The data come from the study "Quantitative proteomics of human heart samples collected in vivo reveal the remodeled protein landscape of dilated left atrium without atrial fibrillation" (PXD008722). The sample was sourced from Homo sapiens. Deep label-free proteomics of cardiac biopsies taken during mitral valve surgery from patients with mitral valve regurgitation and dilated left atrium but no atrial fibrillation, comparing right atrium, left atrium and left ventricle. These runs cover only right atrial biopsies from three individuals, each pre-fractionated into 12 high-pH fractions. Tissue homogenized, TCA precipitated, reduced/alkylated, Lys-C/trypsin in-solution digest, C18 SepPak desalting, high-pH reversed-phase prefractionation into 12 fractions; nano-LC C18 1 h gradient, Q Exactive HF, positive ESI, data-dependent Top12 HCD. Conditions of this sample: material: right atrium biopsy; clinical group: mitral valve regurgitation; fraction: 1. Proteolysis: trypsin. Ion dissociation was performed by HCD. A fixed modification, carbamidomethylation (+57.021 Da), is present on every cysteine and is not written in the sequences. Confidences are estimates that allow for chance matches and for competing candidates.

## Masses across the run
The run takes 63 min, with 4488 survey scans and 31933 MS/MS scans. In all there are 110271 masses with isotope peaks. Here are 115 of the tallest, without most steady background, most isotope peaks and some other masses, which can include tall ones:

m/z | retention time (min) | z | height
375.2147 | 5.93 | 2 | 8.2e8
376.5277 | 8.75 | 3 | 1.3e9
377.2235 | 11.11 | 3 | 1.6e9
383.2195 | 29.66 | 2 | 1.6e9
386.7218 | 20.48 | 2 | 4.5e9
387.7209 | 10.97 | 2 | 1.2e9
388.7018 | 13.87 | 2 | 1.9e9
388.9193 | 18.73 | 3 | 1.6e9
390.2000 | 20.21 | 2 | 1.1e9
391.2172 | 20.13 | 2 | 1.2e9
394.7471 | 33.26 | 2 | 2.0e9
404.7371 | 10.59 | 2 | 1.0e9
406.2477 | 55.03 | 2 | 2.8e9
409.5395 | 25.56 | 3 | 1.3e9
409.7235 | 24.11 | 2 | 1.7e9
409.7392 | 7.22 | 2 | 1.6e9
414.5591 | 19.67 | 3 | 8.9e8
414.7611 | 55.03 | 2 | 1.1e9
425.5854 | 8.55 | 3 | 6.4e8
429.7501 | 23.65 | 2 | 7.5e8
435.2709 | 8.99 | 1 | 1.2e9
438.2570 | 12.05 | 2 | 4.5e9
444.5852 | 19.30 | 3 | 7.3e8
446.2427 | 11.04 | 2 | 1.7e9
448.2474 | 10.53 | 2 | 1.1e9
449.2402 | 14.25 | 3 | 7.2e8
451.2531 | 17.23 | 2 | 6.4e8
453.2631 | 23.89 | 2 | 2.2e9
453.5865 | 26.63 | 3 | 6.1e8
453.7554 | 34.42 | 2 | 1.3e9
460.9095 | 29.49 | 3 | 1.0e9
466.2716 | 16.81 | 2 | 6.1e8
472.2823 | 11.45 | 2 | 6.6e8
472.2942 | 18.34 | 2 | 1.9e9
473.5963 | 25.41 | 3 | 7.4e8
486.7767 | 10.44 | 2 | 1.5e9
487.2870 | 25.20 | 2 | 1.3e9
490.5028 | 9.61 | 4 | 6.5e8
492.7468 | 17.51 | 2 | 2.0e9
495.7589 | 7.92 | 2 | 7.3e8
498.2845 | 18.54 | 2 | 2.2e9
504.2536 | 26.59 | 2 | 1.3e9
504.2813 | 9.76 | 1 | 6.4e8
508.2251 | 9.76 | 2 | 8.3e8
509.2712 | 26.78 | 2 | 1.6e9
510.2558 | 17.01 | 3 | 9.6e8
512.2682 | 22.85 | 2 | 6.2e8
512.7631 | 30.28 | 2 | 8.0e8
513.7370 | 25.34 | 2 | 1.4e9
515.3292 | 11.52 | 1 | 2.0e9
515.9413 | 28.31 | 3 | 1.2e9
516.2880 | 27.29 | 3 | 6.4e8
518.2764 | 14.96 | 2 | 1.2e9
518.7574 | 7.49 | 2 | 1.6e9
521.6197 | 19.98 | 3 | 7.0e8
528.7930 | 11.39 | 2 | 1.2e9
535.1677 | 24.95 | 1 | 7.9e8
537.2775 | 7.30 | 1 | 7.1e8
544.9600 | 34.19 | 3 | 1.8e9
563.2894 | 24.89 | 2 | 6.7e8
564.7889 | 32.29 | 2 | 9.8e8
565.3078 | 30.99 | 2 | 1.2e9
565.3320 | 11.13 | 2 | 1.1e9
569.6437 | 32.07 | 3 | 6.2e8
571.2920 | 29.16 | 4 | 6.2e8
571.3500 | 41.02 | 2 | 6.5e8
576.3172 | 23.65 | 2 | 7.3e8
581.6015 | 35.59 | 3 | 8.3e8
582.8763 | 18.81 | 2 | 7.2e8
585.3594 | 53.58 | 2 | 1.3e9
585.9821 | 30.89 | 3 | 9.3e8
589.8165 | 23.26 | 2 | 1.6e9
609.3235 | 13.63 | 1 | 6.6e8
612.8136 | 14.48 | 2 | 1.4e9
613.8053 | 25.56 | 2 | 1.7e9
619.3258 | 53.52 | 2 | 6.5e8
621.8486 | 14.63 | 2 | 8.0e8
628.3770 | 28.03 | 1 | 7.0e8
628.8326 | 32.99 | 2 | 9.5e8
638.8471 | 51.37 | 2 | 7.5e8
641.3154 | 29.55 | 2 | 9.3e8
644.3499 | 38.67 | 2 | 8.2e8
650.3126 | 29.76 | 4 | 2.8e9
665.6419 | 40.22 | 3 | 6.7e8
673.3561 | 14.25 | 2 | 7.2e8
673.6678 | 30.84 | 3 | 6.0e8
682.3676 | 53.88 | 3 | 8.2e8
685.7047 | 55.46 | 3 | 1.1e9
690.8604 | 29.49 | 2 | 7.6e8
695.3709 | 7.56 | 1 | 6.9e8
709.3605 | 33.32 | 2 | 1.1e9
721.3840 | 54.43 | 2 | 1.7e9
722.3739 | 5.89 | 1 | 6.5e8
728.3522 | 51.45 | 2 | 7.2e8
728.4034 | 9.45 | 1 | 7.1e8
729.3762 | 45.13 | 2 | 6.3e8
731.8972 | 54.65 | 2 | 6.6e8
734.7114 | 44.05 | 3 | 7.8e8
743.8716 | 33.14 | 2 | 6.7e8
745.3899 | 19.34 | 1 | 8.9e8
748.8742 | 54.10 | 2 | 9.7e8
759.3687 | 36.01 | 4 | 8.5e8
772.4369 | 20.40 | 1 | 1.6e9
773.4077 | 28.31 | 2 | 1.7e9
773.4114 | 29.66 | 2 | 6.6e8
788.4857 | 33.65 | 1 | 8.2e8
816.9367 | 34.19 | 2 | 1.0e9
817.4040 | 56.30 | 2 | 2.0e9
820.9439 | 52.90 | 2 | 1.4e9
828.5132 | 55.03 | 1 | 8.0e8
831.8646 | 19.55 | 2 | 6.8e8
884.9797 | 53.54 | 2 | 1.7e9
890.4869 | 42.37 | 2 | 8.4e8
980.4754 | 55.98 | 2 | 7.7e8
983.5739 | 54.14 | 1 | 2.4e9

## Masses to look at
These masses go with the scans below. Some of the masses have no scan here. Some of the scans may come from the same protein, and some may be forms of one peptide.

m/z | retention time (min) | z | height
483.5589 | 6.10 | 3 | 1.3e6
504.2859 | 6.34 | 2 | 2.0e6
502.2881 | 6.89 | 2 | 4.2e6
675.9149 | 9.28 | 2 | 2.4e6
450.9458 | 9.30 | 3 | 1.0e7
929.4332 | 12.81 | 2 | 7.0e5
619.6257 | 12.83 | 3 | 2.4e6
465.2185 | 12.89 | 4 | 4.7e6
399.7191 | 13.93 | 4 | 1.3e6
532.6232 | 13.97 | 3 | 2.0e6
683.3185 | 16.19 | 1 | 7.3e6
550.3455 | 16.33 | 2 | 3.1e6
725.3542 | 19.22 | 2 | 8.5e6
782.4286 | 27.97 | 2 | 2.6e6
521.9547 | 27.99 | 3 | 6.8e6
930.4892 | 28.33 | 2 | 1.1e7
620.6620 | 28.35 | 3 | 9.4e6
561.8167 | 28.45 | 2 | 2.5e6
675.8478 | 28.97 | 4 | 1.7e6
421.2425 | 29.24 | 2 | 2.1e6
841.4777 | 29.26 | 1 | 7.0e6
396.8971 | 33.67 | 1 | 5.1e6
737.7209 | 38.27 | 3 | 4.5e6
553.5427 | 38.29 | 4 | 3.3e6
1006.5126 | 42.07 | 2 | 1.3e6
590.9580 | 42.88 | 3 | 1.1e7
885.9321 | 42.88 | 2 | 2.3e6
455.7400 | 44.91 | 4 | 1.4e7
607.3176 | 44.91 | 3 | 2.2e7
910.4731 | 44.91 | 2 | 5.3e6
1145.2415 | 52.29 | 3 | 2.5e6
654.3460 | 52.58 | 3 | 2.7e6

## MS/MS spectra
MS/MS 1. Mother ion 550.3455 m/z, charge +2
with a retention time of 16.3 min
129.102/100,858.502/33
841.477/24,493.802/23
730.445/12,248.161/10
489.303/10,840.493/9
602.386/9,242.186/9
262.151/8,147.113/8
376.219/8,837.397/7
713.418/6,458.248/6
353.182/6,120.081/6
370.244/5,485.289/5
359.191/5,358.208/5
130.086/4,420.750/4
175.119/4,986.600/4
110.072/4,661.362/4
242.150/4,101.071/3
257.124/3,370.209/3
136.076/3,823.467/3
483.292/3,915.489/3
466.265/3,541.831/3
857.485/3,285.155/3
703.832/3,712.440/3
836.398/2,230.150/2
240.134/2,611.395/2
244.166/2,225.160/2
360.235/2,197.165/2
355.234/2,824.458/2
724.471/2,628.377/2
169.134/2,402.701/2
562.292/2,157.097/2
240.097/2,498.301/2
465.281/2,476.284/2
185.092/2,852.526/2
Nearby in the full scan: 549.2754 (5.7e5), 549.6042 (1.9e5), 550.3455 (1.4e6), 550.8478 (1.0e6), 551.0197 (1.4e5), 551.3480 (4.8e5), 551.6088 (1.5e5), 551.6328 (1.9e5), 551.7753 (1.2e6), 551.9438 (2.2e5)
Fragment ions: 101.07: immonium Q, 129.10: y1-H2O, 130.09: y1-NH3, 147.11: y1, 225.16: b2-NH3, 230.15: y2-H2O, 242.15: int QL, 242.19: b2, 248.16: y2, 257.12: int QQ, 355.23: int QLL, 358.21: y3-H2O, 359.19: y3-NH3, 370.21: int QQL, 370.24: b3, 376.22: y3, 420.75: y7-H2O++, 483.29: int QQLL, 485.29: y8-NH3++, 489.30: y4, 493.80: y8++, 498.30: b4, 541.83: prec-NH3++, 602.39: y5, 712.44: y6-H2O, 713.42: y6-NH3, 724.47: b6, 730.45: y6, 840.49: y7-H2O, 841.48: y7-NH3, 852.53: b7, 858.50: y7, 986.60: y8
Match: IKQQLLQTK, high

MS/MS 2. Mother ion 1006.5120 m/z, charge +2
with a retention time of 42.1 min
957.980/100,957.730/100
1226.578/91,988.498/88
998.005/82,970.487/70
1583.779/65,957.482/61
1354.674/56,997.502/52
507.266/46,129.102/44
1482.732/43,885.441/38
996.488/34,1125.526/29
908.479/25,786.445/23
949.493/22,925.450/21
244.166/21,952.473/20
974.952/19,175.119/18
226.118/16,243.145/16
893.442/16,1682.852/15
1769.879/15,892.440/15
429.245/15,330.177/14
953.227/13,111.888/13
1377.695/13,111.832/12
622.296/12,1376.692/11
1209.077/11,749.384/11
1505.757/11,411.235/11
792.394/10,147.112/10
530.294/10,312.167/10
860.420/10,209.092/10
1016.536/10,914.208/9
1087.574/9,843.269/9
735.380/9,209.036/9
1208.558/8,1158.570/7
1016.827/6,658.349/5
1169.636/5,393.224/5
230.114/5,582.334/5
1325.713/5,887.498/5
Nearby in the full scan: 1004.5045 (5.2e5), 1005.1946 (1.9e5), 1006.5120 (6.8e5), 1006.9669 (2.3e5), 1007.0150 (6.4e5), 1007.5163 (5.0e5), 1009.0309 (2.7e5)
Fragment ions: 175.12: y1, 226.12: b2-NH3, 230.11: int TQ, 243.15: b2, 312.17: b3-H2O, 330.18: b3, 393.22: y3, 411.24: b4-H2O, 429.25: b4, 507.27: y4, 530.29: b5, 622.30: y5, 658.35: b6, 735.38: y6, 786.45: b7, 792.39: y13++, 885.44: y15++, 887.50: b8, 925.45: y7, 949.49: y16++, 996.49: y8, 997.50: prec-H2O++, 998.01: prec-NH3++, 1016.54: b9, 1087.57: b10, 1125.53: y9, 1208.56: y10-H2O, 1226.58: y10, 1354.67: y11, 1482.73: y12, 1505.76: b13, 1583.78: y13, 1682.85: y14, 1769.88: y15
Match: NKSVTQKTEAW[+3.9949]LDNFAR, fairly high

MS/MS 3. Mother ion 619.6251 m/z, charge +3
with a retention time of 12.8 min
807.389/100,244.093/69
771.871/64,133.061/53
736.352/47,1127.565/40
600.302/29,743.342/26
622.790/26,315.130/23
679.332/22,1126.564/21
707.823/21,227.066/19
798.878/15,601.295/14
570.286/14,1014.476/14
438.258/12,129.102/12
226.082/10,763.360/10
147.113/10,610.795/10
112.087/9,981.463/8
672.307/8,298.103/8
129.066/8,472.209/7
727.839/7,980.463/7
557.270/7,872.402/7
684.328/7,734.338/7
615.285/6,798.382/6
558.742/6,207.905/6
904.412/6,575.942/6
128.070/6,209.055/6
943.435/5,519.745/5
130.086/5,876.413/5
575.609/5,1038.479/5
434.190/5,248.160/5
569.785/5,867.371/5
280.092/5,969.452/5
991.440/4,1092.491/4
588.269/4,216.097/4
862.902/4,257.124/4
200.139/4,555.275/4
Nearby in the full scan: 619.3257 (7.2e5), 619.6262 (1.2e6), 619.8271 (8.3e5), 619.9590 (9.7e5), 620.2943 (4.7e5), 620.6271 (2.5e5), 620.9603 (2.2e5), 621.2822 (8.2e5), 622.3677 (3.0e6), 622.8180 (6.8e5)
Fragment ions: 112.09: immonium R-NH3, 129.10: y1-H2O, 130.09: y1-NH3, 147.11: y1, 216.10: a2, 226.08: b2-H2O, 227.07: b2-NH3, 244.09: b2, 257.12: int AAN, 298.10: b3-NH3, 315.13: b3, 557.27: y9++, 600.30: y4, 622.79: y10++, 679.33: y11++, 727.84: y12-NH3++, 736.35: y12++, 763.36: y13-NH3++, 771.87: y13++, 798.38: y14-H2O++, 798.88: y14-NH3++, 807.39: y14++, 862.90: y15-NH3++
Match: DQAANLMANRGDHCRK, high

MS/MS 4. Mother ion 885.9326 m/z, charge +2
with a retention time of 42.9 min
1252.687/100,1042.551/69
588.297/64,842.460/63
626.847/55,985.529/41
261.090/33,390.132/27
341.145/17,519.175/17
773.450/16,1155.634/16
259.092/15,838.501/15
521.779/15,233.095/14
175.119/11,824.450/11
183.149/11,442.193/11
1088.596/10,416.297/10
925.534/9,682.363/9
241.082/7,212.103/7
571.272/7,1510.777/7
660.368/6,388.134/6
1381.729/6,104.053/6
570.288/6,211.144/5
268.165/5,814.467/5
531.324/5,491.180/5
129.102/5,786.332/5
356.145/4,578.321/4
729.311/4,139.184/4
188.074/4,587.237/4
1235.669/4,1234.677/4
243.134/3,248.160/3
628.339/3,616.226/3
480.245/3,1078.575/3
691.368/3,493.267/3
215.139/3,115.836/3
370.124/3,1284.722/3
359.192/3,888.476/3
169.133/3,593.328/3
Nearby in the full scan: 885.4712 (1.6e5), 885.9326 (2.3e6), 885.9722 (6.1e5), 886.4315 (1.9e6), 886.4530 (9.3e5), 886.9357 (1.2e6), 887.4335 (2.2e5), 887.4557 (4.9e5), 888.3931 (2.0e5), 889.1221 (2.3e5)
Fragment ions: 104.05: immonium M, 175.12: y1, 183.15: int PL-CO, 211.14: int PL, 215.14: int LE-CO, 233.10: a2, 241.08: int EE-H2O, 243.13: int LE, 259.09: int EE, 261.09: b2, 268.17: int PLG, 356.15: int EEP, 370.12: int EEE-H2O, 388.13: int EEE, 390.13: b3, 416.30: y3, 480.25: int PLGPD, 491.18: a4, 493.27: y8++, 519.18: b4, 521.78: y9++, 531.32: y4, 578.32: y10++, 593.33: int PLGPDL, 616.23: b5, 626.85: y11++, 660.37: y5, 682.36: y12-H2O++, 691.37: y12++, 729.31: b6, 773.45: y6, 786.33: b7, 888.48: y7, 985.53: y8, 1042.55: y9, 1155.63: y10, 1234.68: y11-H2O, 1235.67: y11-NH3, 1252.69: y11, 1381.73: y12, 1510.78: y13
Match: MEEEPLGPDLEDLKR, high

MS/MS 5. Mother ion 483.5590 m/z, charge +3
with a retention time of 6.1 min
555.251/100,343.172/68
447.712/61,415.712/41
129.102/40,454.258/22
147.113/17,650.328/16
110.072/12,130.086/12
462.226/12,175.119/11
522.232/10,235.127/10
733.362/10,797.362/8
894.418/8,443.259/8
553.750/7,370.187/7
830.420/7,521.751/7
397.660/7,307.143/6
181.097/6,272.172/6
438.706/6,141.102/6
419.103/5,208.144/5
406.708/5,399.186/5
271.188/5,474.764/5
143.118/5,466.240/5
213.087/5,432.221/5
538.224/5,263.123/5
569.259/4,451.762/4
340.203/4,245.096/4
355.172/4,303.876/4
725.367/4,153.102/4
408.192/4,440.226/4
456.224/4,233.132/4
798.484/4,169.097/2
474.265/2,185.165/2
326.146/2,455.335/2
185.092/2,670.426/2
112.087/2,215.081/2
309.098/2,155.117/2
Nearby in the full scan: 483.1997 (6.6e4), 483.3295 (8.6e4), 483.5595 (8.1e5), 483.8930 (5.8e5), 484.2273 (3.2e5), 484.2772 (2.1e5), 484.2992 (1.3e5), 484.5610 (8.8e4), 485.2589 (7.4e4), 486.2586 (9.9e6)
Fragment ions: 112.09: immonium R-NH3, 129.10: y1-H2O, 130.09: y1-NH3, 147.11: y1, 185.09: int DP-CO, 213.09: int DP, 245.10: int PM[+15.9949], 307.14: y2, 326.15: b3-NH3, 343.17: b3, 399.19: y6++, 408.19: y3, 415.71: y7-CH4SO++, 438.71: y7-H2O++, 440.23: b4, 447.71: y7++, 462.23: prec-CH4SO+++, 521.75: y9-CH4SO++, 522.23: y4, 538.22: b5-NH3, 553.75: y9++, 555.25: b5, 650.33: y5, 733.36: y6-CH4SO, 797.36: y6, 830.42: y7-CH4SO, 894.42: y7
Match: RADPDPM[+15.9949]KNTCK, high

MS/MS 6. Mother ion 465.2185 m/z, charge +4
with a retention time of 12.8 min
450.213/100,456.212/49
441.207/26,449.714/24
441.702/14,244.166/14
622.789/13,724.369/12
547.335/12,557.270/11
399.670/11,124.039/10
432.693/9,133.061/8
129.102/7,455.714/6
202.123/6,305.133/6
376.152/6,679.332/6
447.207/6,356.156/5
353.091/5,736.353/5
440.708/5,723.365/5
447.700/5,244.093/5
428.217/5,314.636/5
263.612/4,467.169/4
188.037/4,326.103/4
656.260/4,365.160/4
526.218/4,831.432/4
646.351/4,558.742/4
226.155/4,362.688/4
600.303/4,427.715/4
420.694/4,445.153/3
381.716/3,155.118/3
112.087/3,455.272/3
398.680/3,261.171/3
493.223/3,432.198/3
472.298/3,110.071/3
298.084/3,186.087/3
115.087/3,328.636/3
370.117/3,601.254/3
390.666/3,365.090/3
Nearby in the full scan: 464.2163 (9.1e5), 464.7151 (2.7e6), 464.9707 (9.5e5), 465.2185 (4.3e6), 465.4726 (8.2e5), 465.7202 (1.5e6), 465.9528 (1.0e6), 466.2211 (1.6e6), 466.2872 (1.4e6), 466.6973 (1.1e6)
Fragment ions: 110.07: immonium H, 112.09: immonium R-NH3, 129.10: y1-H2O, 244.09: b2, 456.21: y7-NH3++, 557.27: y9++, 600.30: y4, 622.79: y10++, 679.33: y11++, 736.35: y12++
Match: DQAANLMANRGDHCRK selected as M+1, medium; DQAAN[+0.9840]LMANRGDHCRK, very low

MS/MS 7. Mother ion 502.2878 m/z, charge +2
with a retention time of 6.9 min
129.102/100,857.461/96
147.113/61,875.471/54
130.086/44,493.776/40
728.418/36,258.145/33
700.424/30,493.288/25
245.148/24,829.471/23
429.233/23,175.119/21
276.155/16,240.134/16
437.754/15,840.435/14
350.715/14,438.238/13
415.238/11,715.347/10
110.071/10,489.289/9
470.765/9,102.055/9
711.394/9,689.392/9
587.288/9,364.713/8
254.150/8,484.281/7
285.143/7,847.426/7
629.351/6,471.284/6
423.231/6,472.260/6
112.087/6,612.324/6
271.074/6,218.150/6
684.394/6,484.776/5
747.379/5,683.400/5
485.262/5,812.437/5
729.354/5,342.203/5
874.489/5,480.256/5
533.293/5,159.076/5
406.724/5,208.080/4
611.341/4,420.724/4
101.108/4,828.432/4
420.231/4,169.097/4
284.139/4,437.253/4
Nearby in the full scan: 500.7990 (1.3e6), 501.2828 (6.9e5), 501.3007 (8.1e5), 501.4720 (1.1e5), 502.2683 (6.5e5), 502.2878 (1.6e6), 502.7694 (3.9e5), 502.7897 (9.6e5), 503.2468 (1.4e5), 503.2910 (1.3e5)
Fragment ions: 101.11: a1, 102.06: immonium E, 112.09: immonium R-NH3, 129.10: y1-H2O, 130.09: y1-NH3, 147.11: y1, 159.08: int GT, 258.15: y2-H2O, 276.16: y2, 364.71: b6++, 420.23: b7-H2O++, 420.72: b7-NH3++, 429.23: b7++, 438.24: y7++, 471.28: b3, 493.78: prec-NH3++, 533.29: y5, 611.34: b5-H2O, 612.32: b5-NH3, 629.35: b5, 689.39: y6, 700.42: a6, 711.39: b6-NH3, 728.42: b6, 829.47: a7, 840.44: b7-NH3, 857.46: b7, 875.47: y7
Match: KWRGTVEK, high

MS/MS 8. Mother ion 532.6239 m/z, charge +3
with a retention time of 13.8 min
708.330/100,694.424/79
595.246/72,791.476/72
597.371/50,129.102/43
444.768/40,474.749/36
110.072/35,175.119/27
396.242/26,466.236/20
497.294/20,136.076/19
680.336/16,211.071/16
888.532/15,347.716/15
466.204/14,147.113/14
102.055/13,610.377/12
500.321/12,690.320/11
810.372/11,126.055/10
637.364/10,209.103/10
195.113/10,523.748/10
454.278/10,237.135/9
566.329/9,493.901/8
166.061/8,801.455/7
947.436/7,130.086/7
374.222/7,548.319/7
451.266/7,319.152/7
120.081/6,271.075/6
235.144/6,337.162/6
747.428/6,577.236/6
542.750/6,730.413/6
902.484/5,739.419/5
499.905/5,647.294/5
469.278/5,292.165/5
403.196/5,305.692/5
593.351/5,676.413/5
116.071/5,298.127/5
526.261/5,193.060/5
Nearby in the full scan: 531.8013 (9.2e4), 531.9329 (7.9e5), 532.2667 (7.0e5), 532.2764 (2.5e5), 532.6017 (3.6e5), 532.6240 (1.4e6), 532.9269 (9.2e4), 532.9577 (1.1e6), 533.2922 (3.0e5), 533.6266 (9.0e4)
Fragment ions: 102.06: immonium E, 110.07: immonium H, 129.10: y1-H2O, 130.09: y1-NH3, 147.11: y1, 195.11: int PP, 209.10: b2, 292.17: int PPP, 298.13: b5++, 319.15: b3-H2O, 337.16: b3, 347.72: y6++, 396.24: y7++, 403.20: b7++, 444.77: y8++, 451.27: int PPQK, 466.20: b4, 500.32: y4, 548.32: int PPPQK, 577.24: b5-H2O, 595.25: b5, 597.37: y5, 680.34: a6, 690.32: b6-H2O, 694.42: y6, 708.33: b6, 791.48: y7, 888.53: y8
Match: HAQEELPPPPPQKK, high

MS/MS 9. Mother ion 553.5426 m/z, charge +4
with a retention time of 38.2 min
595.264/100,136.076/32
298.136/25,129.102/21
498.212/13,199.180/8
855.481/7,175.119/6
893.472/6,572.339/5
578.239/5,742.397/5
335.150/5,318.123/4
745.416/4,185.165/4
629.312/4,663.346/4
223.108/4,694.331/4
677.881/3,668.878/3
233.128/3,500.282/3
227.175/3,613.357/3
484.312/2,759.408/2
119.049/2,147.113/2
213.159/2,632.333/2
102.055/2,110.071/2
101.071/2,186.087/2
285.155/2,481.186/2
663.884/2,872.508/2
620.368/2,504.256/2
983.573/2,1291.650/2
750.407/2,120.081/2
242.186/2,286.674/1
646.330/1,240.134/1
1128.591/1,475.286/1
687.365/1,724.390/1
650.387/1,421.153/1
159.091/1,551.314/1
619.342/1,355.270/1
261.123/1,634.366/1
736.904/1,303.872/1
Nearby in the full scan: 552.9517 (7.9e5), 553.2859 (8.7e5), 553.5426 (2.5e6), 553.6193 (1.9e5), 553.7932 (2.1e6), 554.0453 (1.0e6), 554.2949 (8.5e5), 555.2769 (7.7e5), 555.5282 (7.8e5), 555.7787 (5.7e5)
Fragment ions: 101.07: immonium Q, 102.06: immonium E, 136.08: immonium Y, 175.12: y1, 186.09: int QG, 199.18: a2, 227.18: b2, 233.13: int PY-CO, 242.19: int LK, 261.12: int PY, 285.16: int QGV, 298.14: y4++, 318.12: y2-NH3, 335.15: y2, 355.27: b3, 421.15: int PYC, 481.19: y3-NH3, 484.31: b4, 498.21: y3, 578.24: y4-NH3, 595.26: y4, 613.36: b5, 634.37: b11++, 668.88: b12-H2O++, 677.88: b12++, 694.33: y5, 724.39: b6-H2O, 742.40: b6, 750.41: b13-H2O++, 759.41: b13++, 855.48: b7, 983.57: b8
Match: LLKEEELKQGVSYVPYCR, high

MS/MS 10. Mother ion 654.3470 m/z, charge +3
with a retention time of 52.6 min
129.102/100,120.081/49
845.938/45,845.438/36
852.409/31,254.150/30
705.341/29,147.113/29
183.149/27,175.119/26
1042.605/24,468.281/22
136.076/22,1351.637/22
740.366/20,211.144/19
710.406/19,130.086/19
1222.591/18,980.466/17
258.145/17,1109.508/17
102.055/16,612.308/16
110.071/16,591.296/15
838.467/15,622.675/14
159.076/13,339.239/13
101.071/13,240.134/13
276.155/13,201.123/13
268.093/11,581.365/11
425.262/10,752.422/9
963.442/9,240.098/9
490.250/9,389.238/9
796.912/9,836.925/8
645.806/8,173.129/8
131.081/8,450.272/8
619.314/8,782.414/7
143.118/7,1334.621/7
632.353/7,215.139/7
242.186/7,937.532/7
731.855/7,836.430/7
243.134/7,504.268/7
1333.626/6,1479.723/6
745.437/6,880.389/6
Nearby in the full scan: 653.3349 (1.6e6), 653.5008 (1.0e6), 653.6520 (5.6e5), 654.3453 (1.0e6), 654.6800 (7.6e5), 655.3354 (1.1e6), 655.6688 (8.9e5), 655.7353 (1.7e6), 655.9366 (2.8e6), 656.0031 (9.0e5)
Fragment ions: 101.07: immonium Q, 102.06: immonium E, 120.08: immonium F, 129.10: y1-H2O, 130.09: y1-NH3, 131.08: a2, 147.11: y1, 159.08: b2, 173.13: int SI-CO, 183.15: int IP-CO, 201.12: int SI, 211.14: int IP, 215.14: int EL-CO, 242.19: int LK, 243.13: int EL, 254.15: b3-H2O, 258.15: y2-H2O, 276.16: y2, 339.24: int PLK, 389.24: y3, 468.28: int PLKE, 504.27: y4, 581.37: int PLKEL, 591.30: y5, 705.34: y6, 710.41: int PLKELE, 731.86: y12-NH3++, 740.37: y12++, 796.91: y13++, 836.43: y14-H2O++, 836.93: y14-NH3++, 845.44: y14++, 845.94: y14++ M+1, 852.41: y7, 963.44: y8-NH3, 980.47: y8, 1109.51: y9, 1222.59: y10, 1333.63: y11-H2O, 1334.62: y11-H2O M+1, 1351.64: y11, 1479.72: y12
Match: ASIPLKELEQFNSDIQ[+0.9840]K, high

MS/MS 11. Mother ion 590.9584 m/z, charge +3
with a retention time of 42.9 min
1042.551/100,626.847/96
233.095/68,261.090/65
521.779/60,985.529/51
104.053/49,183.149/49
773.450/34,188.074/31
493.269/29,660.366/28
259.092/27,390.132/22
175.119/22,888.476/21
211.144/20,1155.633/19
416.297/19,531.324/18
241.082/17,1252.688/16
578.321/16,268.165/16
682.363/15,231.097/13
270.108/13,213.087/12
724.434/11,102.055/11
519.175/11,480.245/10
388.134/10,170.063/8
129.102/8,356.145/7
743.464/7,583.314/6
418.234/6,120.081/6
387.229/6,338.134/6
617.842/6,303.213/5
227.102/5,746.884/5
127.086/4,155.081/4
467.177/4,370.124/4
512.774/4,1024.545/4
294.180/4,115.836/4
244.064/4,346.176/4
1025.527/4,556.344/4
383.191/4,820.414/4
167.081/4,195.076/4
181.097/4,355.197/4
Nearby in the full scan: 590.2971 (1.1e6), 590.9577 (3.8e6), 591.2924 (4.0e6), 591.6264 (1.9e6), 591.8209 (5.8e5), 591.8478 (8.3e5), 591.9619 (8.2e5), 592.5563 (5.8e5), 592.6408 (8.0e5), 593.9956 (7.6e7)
Same neutral mass as scan 4, at another charge and at about the same time. The peaks in common include scan 4's y8, y8++, y9, y9++, y10, y10++, y11 and y11++.
Fragment ions: 102.06: immonium E, 104.05: immonium M, 127.09: int GP-CO, 155.08: int GP, 175.12: y1, 183.15: int PL-CO, 211.14: int PL, 213.09: int PD, 227.10: int EP, 231.10: int EE-CO, 233.10: a2, 241.08: int EE-H2O, 259.09: int EE, 261.09: b2, 268.17: int PLG, 270.11: int GPD, 303.21: y2, 338.13: int EEP-H2O, 356.15: int EEP, 370.12: int EEE-H2O, 383.19: int LGPD, 387.23: y6++, 388.13: int EEE, 390.13: b3, 416.30: y3, 480.25: int PLGPD, 493.27: y8++, 512.77: y9-H2O++, 519.18: b4, 521.78: y9++, 531.32: y4, 578.32: y10++, 617.84: y11-H2O++, 626.85: y11++, 660.37: y5, 682.36: y12-H2O++, 746.88: y13-H2O++, 773.45: y6, 820.41: y14++, 888.48: y7, 985.53: y8, 1024.55: y9-H2O, 1025.53: y9-NH3, 1042.55: y9, 1155.63: y10, 1252.69: y11
Match: MEEEPLGPDLEDLKR, high

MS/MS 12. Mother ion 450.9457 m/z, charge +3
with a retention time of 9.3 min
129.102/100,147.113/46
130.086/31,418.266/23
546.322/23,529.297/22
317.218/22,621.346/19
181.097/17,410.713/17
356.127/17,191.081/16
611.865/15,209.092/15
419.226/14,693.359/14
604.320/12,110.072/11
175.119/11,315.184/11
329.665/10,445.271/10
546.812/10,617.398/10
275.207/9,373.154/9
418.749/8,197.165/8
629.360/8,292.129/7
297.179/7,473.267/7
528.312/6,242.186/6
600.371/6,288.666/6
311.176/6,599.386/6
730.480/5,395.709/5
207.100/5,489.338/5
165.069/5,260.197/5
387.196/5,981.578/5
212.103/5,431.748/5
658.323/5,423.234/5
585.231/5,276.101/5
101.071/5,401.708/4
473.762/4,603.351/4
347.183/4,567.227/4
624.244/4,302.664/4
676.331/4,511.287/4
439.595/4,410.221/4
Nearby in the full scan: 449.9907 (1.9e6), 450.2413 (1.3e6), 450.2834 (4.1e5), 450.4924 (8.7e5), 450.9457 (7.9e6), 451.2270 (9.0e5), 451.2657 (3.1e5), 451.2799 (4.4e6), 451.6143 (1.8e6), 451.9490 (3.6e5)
Fragment ions: 101.07: immonium Q, 110.07: immonium H, 129.10: y1-H2O, 130.09: y1-NH3, 147.11: y1, 242.19: b2, 275.21: y2, 302.66: b5-NH3++, 311.18: b5++, 423.23: b7-NH3++, 431.75: b7++, 445.27: prec-NH3+++, 473.27: b8-H2O++, 473.76: b8-NH3++, 489.34: y4, 546.32: y9-H2O++, 546.81: y9-NH3++, 599.39: y5-H2O, 600.37: y5-NH3, 603.35: y10-NH3++, 604.32: b5-NH3, 611.87: y10++, 617.40: y5, 621.35: b5, 730.48: y6, 981.58: y8
Match: KIQNHIQTLKK, high

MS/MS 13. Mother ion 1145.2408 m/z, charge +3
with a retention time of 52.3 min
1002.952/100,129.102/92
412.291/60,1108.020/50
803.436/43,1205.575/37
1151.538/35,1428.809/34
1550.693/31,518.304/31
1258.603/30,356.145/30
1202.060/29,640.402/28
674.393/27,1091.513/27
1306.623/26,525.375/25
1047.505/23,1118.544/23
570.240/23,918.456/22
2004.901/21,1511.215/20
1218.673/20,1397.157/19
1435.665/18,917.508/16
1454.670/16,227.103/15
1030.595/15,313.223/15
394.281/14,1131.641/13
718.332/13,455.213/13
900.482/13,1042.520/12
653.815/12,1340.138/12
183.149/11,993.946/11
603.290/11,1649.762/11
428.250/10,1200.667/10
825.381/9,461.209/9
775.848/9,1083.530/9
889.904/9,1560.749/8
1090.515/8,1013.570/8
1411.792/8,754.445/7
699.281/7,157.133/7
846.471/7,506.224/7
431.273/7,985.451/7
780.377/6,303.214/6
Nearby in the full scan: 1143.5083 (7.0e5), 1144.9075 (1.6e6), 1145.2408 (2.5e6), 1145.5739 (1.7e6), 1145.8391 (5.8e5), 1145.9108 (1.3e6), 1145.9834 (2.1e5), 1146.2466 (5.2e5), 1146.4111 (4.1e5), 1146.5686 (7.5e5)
Fragment ions: 129.10: y1-H2O, 157.13: a2, 227.10: int PE, 303.21: y2, 313.22: b3, 356.15: int PEE, 394.28: b4-H2O, 412.29: b4, 431.27: y3, 455.21: int PEEV, 506.22: int LDNY, 518.30: y4, 525.38: b5, 570.24: int PEEVD, 603.29: y11++, 640.40: b6, 653.82: y12++, 674.39: y6, 699.28: int PEEVDE, 718.33: y13++, 754.45: b7, 775.85: y14++, 803.44: y7, 825.38: y15++, 889.90: y16++, 900.48: b8-NH3, 917.51: b8, 918.46: y8, 993.95: y18-H2O++, 1002.95: y18++, 1013.57: b9-NH3, 1030.60: b9, 1047.51: y9, 1083.53: y29+++, 1108.02: y20++, 1118.54: y10, 1131.64: b10, 1151.54: y21++, 1200.67: b11-H2O, 1202.06: y22++, 1205.58: y11, 1218.67: b11, 1258.60: y23++, 1306.62: y12, 1340.14: y24++, 1397.16: y25++, 1411.79: b13-NH3, 1428.81: b13, 1435.67: y13, 1454.67: y26++, 1511.22: y27++, 1550.69: y14, 1560.75: y28++, 1649.76: y15, 2004.90: y18
Match: ALKVLDNYLTSPLPEEVDETSAEDEGVSQRK selected as M+1, high

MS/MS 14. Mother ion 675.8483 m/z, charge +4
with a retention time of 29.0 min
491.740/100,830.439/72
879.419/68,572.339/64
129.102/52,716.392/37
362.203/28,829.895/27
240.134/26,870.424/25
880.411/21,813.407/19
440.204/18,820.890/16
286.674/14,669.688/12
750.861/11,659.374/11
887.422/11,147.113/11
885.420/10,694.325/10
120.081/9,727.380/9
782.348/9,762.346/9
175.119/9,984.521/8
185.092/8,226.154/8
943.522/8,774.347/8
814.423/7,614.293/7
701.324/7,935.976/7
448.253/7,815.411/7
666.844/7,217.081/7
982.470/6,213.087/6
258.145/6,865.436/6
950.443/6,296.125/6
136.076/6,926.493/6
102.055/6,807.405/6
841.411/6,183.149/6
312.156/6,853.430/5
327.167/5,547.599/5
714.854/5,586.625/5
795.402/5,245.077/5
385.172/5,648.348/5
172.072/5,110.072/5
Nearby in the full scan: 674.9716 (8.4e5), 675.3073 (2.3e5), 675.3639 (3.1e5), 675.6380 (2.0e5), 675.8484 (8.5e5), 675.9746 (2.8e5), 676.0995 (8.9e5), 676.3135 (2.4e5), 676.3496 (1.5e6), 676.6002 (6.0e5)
Fragment ions: 102.06: a1, 129.10: y1-H2O, 147.11: y1, 172.07: int NG, 185.09: int SP, 213.09: int PD, 226.15: int KP, 240.13: b2-H2O, 258.15: b2, 286.67: y5++, 312.16: int PDV, 362.20: y3, 572.34: y5, 586.63: b15+++, 614.29: int PKCVE, 659.37: y6, 714.85: b12-H2O++, 716.39: y7, 727.38: int PKCVEI, 813.41: y8-NH3, 815.41: y15++, 820.89: b14-H2O++, 829.90: b14++, 830.44: y8, 853.43: b7-H2O, 870.42: b15-H2O++, 879.42: b15++, 926.49: y9-NH3, 935.98: b16++, 943.52: y9, 984.52: b8
Match: EKPKCVEISCKSPDVINGSPISQK, fairly high

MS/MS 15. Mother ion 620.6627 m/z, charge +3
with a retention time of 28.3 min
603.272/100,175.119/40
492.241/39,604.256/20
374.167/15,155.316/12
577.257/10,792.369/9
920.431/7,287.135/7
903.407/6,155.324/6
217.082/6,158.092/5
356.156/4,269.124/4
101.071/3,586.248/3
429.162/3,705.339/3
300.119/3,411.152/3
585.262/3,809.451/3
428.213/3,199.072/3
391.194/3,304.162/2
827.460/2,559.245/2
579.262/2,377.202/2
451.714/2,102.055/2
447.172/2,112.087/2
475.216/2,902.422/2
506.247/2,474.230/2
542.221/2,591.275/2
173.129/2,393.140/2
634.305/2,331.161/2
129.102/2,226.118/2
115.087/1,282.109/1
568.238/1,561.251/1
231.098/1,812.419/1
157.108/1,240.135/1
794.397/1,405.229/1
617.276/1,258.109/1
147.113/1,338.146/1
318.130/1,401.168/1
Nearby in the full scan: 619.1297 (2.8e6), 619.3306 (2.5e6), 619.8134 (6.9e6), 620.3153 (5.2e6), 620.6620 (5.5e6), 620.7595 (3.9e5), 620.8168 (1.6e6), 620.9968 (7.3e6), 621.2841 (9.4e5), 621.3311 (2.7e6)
Fragment ions: 101.07: a1, 102.06: immonium E, 129.10: y1-H2O, 147.11: y1, 240.14: b2-NH3, 377.20: y3, 405.23: b7-H2O++, 451.71: y8-H2O++, 506.25: y4, 617.28: y5-NH3, 634.31: y5, 705.34: y6, 792.37: y7, 809.45: b7-H2O, 827.46: b7, 902.42: y8-H2O, 903.41: y8-NH3, 920.43: y8
Match: QKLLEQSIQSAQETEK, fairly high

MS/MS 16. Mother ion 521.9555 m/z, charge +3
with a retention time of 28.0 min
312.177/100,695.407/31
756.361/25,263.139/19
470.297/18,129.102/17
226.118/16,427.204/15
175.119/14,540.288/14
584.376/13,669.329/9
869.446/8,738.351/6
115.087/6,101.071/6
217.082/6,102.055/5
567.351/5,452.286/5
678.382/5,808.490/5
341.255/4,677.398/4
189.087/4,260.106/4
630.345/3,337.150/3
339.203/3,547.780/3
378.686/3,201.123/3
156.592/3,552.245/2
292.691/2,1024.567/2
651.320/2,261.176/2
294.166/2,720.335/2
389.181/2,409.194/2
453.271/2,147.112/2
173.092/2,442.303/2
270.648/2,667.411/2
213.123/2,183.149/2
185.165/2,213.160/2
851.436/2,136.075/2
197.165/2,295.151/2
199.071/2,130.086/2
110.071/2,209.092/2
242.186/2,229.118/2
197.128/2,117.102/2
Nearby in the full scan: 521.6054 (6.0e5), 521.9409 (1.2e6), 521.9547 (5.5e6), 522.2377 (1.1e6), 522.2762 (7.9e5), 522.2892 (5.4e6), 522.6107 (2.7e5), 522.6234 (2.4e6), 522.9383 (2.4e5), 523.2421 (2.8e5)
Fragment ions: 101.07: immonium Q, 102.06: immonium E, 110.07: immonium H, 156.59: y2++, 175.12: y1, 185.17: int LV-CO, 189.09: int SE-CO, 199.07: int SE-H2O, 201.12: int IS, 213.16: int LV, 217.08: int SE, 226.12: int PQ, 229.12: int VE, 242.19: b2, 270.65: y4++, 294.17: y2-H2O, 295.15: y2-NH3, 312.18: y2, 339.20: b6-H2O++, 341.26: b3, 378.69: y6++, 409.19: y3-H2O, 427.20: y3, 442.30: a4, 452.29: b4-H2O, 453.27: b4-NH3, 470.30: b4, 540.29: y4, 547.78: y9++, 567.35: b5, 651.32: y5-H2O, 667.41: a6, 669.33: y5, 677.40: b6-H2O, 678.38: b6-NH3, 695.41: b6, 738.35: y6-H2O, 756.36: y6, 808.49: b7, 851.44: y7-H2O, 869.45: y7, 1024.57: b9
Match: KLVEPQISELN[+0.9840]HR, high

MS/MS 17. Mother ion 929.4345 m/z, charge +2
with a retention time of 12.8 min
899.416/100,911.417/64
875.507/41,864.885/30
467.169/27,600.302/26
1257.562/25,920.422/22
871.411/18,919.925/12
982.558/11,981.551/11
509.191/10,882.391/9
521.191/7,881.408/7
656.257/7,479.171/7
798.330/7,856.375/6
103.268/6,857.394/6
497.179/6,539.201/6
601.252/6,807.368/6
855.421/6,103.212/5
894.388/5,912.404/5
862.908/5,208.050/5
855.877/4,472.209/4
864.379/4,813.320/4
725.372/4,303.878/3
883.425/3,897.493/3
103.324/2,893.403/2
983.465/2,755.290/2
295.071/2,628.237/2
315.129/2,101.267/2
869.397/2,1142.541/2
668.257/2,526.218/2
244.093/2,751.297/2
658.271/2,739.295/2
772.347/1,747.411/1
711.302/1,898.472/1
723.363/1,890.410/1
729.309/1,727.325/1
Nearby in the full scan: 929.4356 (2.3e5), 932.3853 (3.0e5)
Fragment ions: 244.09: b2, 315.13: b3, 600.30: y4, 772.35: y6, 855.88: b15++, 856.38: b15++ M+1, 862.91: y15-NH3++, 871.41: y15++, 919.93: prec-H2O++, 920.42: prec-NH3++, 1142.54: b11, 1257.56: b12
Match: DQAANLMANRGDHCRK selected as M+1, low

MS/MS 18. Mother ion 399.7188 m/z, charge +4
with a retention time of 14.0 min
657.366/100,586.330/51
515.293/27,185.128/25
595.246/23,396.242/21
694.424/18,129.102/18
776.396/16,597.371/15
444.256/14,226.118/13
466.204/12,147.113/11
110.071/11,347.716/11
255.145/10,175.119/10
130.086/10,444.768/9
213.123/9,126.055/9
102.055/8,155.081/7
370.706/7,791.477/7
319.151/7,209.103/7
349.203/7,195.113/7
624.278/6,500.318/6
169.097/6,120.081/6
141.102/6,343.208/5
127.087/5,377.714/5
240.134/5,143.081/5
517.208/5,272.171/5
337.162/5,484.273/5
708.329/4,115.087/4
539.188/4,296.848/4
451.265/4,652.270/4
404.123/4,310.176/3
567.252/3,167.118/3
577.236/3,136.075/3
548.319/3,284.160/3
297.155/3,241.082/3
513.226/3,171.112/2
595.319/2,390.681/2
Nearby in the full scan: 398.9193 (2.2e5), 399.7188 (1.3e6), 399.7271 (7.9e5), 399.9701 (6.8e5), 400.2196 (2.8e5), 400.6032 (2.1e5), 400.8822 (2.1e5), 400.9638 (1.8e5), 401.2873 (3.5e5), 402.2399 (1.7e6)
The same neutral mass as scan 8, at another charge and at about the same time. The peaks in common include that scan's y1, y4, y5, y6, y6++, y7, y7++ and y8++.
Fragment ions: 102.06: immonium E, 110.07: immonium H, 129.10: y1-H2O, 130.09: y1-NH3, 147.11: y1, 209.10: b2, 296.85: y8+++, 319.15: b3-H2O, 337.16: b3, 347.72: y6++, 396.24: y7++, 444.77: y8++, 451.27: int PPQK, 466.20: b4, 500.32: y4, 548.32: int PPPQK, 567.25: a5, 577.24: b5-H2O, 595.25: b5, 597.37: y5, 694.42: y6, 708.33: b6, 791.48: y7
Match: HAQEELPPPPPQKK, high

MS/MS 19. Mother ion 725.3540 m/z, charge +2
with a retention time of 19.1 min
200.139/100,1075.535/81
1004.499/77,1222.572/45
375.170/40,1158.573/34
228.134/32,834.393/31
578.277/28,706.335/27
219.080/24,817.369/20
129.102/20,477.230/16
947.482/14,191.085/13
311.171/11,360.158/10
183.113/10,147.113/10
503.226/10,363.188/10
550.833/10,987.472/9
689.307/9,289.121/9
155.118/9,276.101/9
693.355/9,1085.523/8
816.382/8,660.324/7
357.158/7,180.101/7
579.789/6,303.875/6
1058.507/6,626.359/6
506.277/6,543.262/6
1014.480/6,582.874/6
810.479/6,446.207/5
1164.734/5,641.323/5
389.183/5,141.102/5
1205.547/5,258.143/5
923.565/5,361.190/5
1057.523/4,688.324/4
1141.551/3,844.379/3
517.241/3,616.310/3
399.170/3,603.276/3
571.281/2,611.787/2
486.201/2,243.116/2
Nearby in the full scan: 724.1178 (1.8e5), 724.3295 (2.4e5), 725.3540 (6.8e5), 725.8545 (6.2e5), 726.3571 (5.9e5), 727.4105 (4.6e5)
Fragment ions: 129.10: y1-H2O, 147.11: y1, 191.09: int M[+15.9949]A-CO, 200.14: a2, 219.08: int M[+15.9949]A, 228.13: b2, 258.14: y2-H2O, 276.10: int M[+15.9949]AG, 311.17: b3-CH4SO, 357.16: b3-H2O, 363.19: y3, 375.17: b3, 389.18: int IM[+15.9949]AG, 446.21: b4, 477.23: y4, 486.20: b5-NH3, 503.23: b5, 578.28: y5, 579.79: y11-CH4SO++, 603.28: y11-NH3++, 611.79: y11++, 616.31: b6, 688.32: y6-H2O, 689.31: y6-NH3, 693.36: prec-CH4SO++, 706.34: y6, 816.38: y7-H2O, 817.37: y7-NH3, 834.39: y7, 947.48: y8, 987.47: y9-NH3, 1004.50: y9, 1057.52: y10-H2O, 1058.51: y10-NH3, 1075.54: y10, 1158.57: y11-CH4SO, 1205.55: y11-NH3, 1222.57: y11
Match: NIM[+15.9949]AGLQQTNSEK, high

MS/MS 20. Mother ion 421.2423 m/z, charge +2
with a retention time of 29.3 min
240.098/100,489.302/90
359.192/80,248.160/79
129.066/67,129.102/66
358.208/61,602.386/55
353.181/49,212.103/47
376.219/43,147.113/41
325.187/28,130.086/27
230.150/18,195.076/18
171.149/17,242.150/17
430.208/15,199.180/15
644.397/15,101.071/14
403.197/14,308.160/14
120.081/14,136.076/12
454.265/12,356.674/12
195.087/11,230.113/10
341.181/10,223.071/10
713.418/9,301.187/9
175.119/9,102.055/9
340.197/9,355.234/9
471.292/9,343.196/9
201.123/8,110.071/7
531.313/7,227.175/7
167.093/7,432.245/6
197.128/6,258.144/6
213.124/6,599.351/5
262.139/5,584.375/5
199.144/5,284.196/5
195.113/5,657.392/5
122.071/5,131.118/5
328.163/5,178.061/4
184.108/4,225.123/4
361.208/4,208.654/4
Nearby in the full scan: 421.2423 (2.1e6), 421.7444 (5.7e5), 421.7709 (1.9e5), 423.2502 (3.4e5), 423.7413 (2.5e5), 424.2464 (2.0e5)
Compared with scan 1, the neutral mass is about 258.21 Da lighter. Shared peaks include that scan's y1, y2, y3, y4 and y5. Moved by the same mass: scan 1's b4 to 240.10 (b2 here).
Fragment ions: 101.07: immonium Q, 129.10: y1-H2O, 130.09: y1-NH3, 147.11: y1, 199.18: int LL-CO, 212.10: a2, 223.07: b2-NH3, 227.18: int LL, 230.11: int QT, 230.15: y2-H2O, 240.10: b2, 242.15: int QL, 248.16: y2, 325.19: a3, 343.20: int LQT, 353.18: b3, 355.23: int QLL, 358.21: y3-H2O, 359.19: y3-NH3, 376.22: y3, 471.29: y4-H2O, 489.30: y4, 584.38: y5-H2O, 602.39: y5, 713.42: y6-NH3
Match: [-17.0265]-QQLLQTK, high

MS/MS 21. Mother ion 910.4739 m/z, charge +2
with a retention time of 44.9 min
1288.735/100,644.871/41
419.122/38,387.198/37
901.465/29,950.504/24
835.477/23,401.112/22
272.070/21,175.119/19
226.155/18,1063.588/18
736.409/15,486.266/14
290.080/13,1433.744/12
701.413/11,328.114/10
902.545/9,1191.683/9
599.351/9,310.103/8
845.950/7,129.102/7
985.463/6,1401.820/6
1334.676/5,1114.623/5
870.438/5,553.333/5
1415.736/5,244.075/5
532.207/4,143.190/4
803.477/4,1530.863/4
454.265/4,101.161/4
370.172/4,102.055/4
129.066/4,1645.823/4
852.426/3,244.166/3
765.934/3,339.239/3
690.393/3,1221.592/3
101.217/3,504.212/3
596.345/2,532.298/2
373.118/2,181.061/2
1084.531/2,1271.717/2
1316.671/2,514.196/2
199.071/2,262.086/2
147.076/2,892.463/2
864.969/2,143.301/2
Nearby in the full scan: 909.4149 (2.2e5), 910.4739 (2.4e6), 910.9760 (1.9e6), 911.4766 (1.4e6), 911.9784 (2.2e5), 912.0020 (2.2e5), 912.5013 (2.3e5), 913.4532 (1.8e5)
Fragment ions: 102.06: a1, 175.12: y1, 226.16: int PK, 262.09: a2, 272.07: b2-H2O, 290.08: b2, 339.24: int LPK, 370.17: y3-NH3, 387.20: y3, 401.11: b3-H2O, 419.12: b3, 454.27: int PKID, 486.27: y4, 504.21: a4, 514.20: b4-H2O, 532.21: b4, 532.30: y9++, 553.33: int PKIDV, 596.35: y10++, 599.35: y5, 644.87: y11++, 690.39: int PKIDVH, 701.41: y12++, 736.41: y6, 765.93: y13++, 835.48: y7, 845.95: y14++, 852.43: b7-H2O, 870.44: b7, 901.47: prec-H2O++, 950.50: y8, 985.46: b8, 1063.59: y9, 1084.53: b9, 1191.68: y10, 1221.59: b10, 1271.72: y11-NH3, 1288.74: y11, 1316.67: b11-H2O, 1334.68: b11, 1401.82: y12, 1415.74: b12-H2O, 1433.74: b12, 1530.86: y13, 1645.82: b14
Match: ECELPKIDVHLVPDR, high

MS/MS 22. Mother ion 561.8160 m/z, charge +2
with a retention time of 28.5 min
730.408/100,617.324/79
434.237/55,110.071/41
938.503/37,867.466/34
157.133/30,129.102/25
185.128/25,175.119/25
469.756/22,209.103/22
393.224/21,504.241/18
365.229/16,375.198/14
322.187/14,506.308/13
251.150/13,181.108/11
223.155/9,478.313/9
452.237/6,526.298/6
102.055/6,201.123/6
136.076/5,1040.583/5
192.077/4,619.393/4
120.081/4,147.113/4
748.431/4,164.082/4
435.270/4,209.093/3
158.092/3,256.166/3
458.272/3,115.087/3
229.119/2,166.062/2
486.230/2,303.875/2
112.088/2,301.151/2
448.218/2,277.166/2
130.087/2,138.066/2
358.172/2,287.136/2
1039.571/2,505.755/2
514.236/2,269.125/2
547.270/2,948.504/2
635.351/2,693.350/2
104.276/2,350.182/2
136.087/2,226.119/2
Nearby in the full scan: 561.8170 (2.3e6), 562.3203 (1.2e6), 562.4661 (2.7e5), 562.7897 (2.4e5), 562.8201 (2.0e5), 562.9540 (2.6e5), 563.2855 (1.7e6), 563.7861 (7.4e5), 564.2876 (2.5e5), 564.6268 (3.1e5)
Fragment ions: 102.06: immonium E, 110.07: immonium H, 112.09: immonium R-NH3, 157.13: a2, 158.09: y1-NH3, 175.12: y1, 181.11: int AH-CO, 185.13: b2, 209.10: int AH, 223.16: int HL-CO, 251.15: int HL, 256.17: b3, 287.14: y2-NH3, 322.19: int LAH, 358.17: y3-NH3, 365.23: a4, 375.20: y3, 393.22: b4, 434.24: y7++, 435.27: int LAHL, 469.76: y8++, 478.31: a5, 486.23: y4-H2O, 504.24: y4, 506.31: b5, 526.30: y9++, 617.32: y5, 619.39: b6, 730.41: y6, 748.43: b7, 867.47: y7, 938.50: y8
Match: ALAHLLEAER, high

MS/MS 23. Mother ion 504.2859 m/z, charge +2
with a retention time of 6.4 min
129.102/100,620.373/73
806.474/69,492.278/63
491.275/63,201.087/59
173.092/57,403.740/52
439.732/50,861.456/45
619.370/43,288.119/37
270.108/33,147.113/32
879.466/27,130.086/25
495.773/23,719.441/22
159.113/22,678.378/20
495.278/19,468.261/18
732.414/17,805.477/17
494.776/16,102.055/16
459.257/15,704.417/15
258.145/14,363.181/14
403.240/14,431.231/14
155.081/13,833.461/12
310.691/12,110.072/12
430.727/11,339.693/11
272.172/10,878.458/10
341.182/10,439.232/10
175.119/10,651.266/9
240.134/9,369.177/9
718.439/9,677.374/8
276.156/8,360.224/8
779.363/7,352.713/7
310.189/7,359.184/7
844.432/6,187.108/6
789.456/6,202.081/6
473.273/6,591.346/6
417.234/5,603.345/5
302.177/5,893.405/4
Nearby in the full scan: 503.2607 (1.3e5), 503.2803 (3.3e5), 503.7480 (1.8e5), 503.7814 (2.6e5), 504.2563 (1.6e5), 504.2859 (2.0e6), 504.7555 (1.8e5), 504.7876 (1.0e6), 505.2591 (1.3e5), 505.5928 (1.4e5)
Fragment ions: 102.06: immonium E, 129.10: y1-H2O, 130.09: y1-NH3, 147.11: y1, 258.15: y2-H2O, 276.16: y2, 431.23: b7++, 495.28: prec-H2O++, 495.77: prec-NH3++, 704.42: a6, 732.41: b6, 833.46: a7, 844.43: b7-NH3, 861.46: b7, 879.47: y7
Match: KW[+3.9949]RGTVEK, very low

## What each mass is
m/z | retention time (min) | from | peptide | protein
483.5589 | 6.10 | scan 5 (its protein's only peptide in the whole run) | RADPDPM[+15.9949]KNTCK | ADAM17 (rests on one peptide)
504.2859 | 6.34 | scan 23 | KW[+3.9949]RGTVEK (only a guess) | PACSIN3, if the peptide is right
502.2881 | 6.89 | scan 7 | KWRGTVEK | PACSIN3
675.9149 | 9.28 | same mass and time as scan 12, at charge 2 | KIQNHIQTLKK | DMD
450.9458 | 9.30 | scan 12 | KIQNHIQTLKK | DMD
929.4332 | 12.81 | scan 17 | DQAANLMANRGDHCRK selected as M+1 (uncertain) | DMD, if the peptide is right
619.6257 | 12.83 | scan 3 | DQAANLMANRGDHCRK | DMD
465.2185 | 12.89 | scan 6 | DQAANLMANRGDHCRK selected as M+1 (uncertain) | DMD, if the peptide is right
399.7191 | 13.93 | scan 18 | HAQEELPPPPPQKK | DMD
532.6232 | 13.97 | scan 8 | HAQEELPPPPPQKK | DMD
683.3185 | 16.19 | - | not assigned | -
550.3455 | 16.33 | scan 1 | IKQQLLQTK | DMD
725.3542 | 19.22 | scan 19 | NIM[+15.9949]AGLQQTNSEK | DMD
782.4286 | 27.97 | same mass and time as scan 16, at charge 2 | KLVEPQISELN[+0.9840]HR | DMD
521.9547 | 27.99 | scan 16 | KLVEPQISELN[+0.9840]HR | DMD
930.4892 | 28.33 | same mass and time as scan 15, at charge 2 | QKLLEQSIQSAQETEK | DMD
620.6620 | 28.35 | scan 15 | QKLLEQSIQSAQETEK | DMD
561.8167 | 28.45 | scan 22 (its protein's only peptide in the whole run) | ALAHLLEAER | PCSK1N (rests on one peptide)
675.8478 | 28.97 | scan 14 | EKPKCVEISCKSPDVINGSPISQK | CFH
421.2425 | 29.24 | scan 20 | [-17.0265]-QQLLQTK | DMD
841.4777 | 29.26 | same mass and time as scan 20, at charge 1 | [-17.0265]-QQLLQTK | DMD
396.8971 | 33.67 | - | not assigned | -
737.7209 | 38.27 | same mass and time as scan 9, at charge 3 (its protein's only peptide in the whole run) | LLKEEELKQGVSYVPYCR | DTNA (or a close relative) (rests on one peptide)
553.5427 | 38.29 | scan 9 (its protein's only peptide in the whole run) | LLKEEELKQGVSYVPYCR | DTNA (or a close relative) (rests on one peptide)
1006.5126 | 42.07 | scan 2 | NKSVTQKTEAW[+3.9949]LDNFAR | DMD
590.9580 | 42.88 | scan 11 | MEEEPLGPDLEDLKR | DMD
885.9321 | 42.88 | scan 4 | MEEEPLGPDLEDLKR | DMD
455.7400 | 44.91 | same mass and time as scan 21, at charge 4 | ECELPKIDVHLVPDR | CFH
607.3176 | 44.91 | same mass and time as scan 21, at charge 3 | ECELPKIDVHLVPDR | CFH
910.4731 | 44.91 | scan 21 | ECELPKIDVHLVPDR | CFH
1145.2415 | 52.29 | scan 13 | ALKVLDNYLTSPLPEEVDETSAEDEGVSQRK selected as M+1 | CLIC1
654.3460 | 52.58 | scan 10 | ASIPLKELEQFNSDIQ[+0.9840]K | DMD

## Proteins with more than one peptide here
- Scans 1, 2, 3, 4, 8, 10, 11, 12, 15, 16, 18, 19 and 20: 11 peptides of Dystrophin (DMD, P11532). These scans cover residues 126-138, 474-488, 633-649, 698-711, 1052-1062, 1362-1377, 1736-1763, 1776-1792 and 1849-1857 of its 3685 residues. Scans 6 and 17 may belong here too.
- Scans 14 and 21: 2 peptides of Complement factor H (CFH, P08603). These scans cover residues 201-224 and 568-582 of its 1231 residues.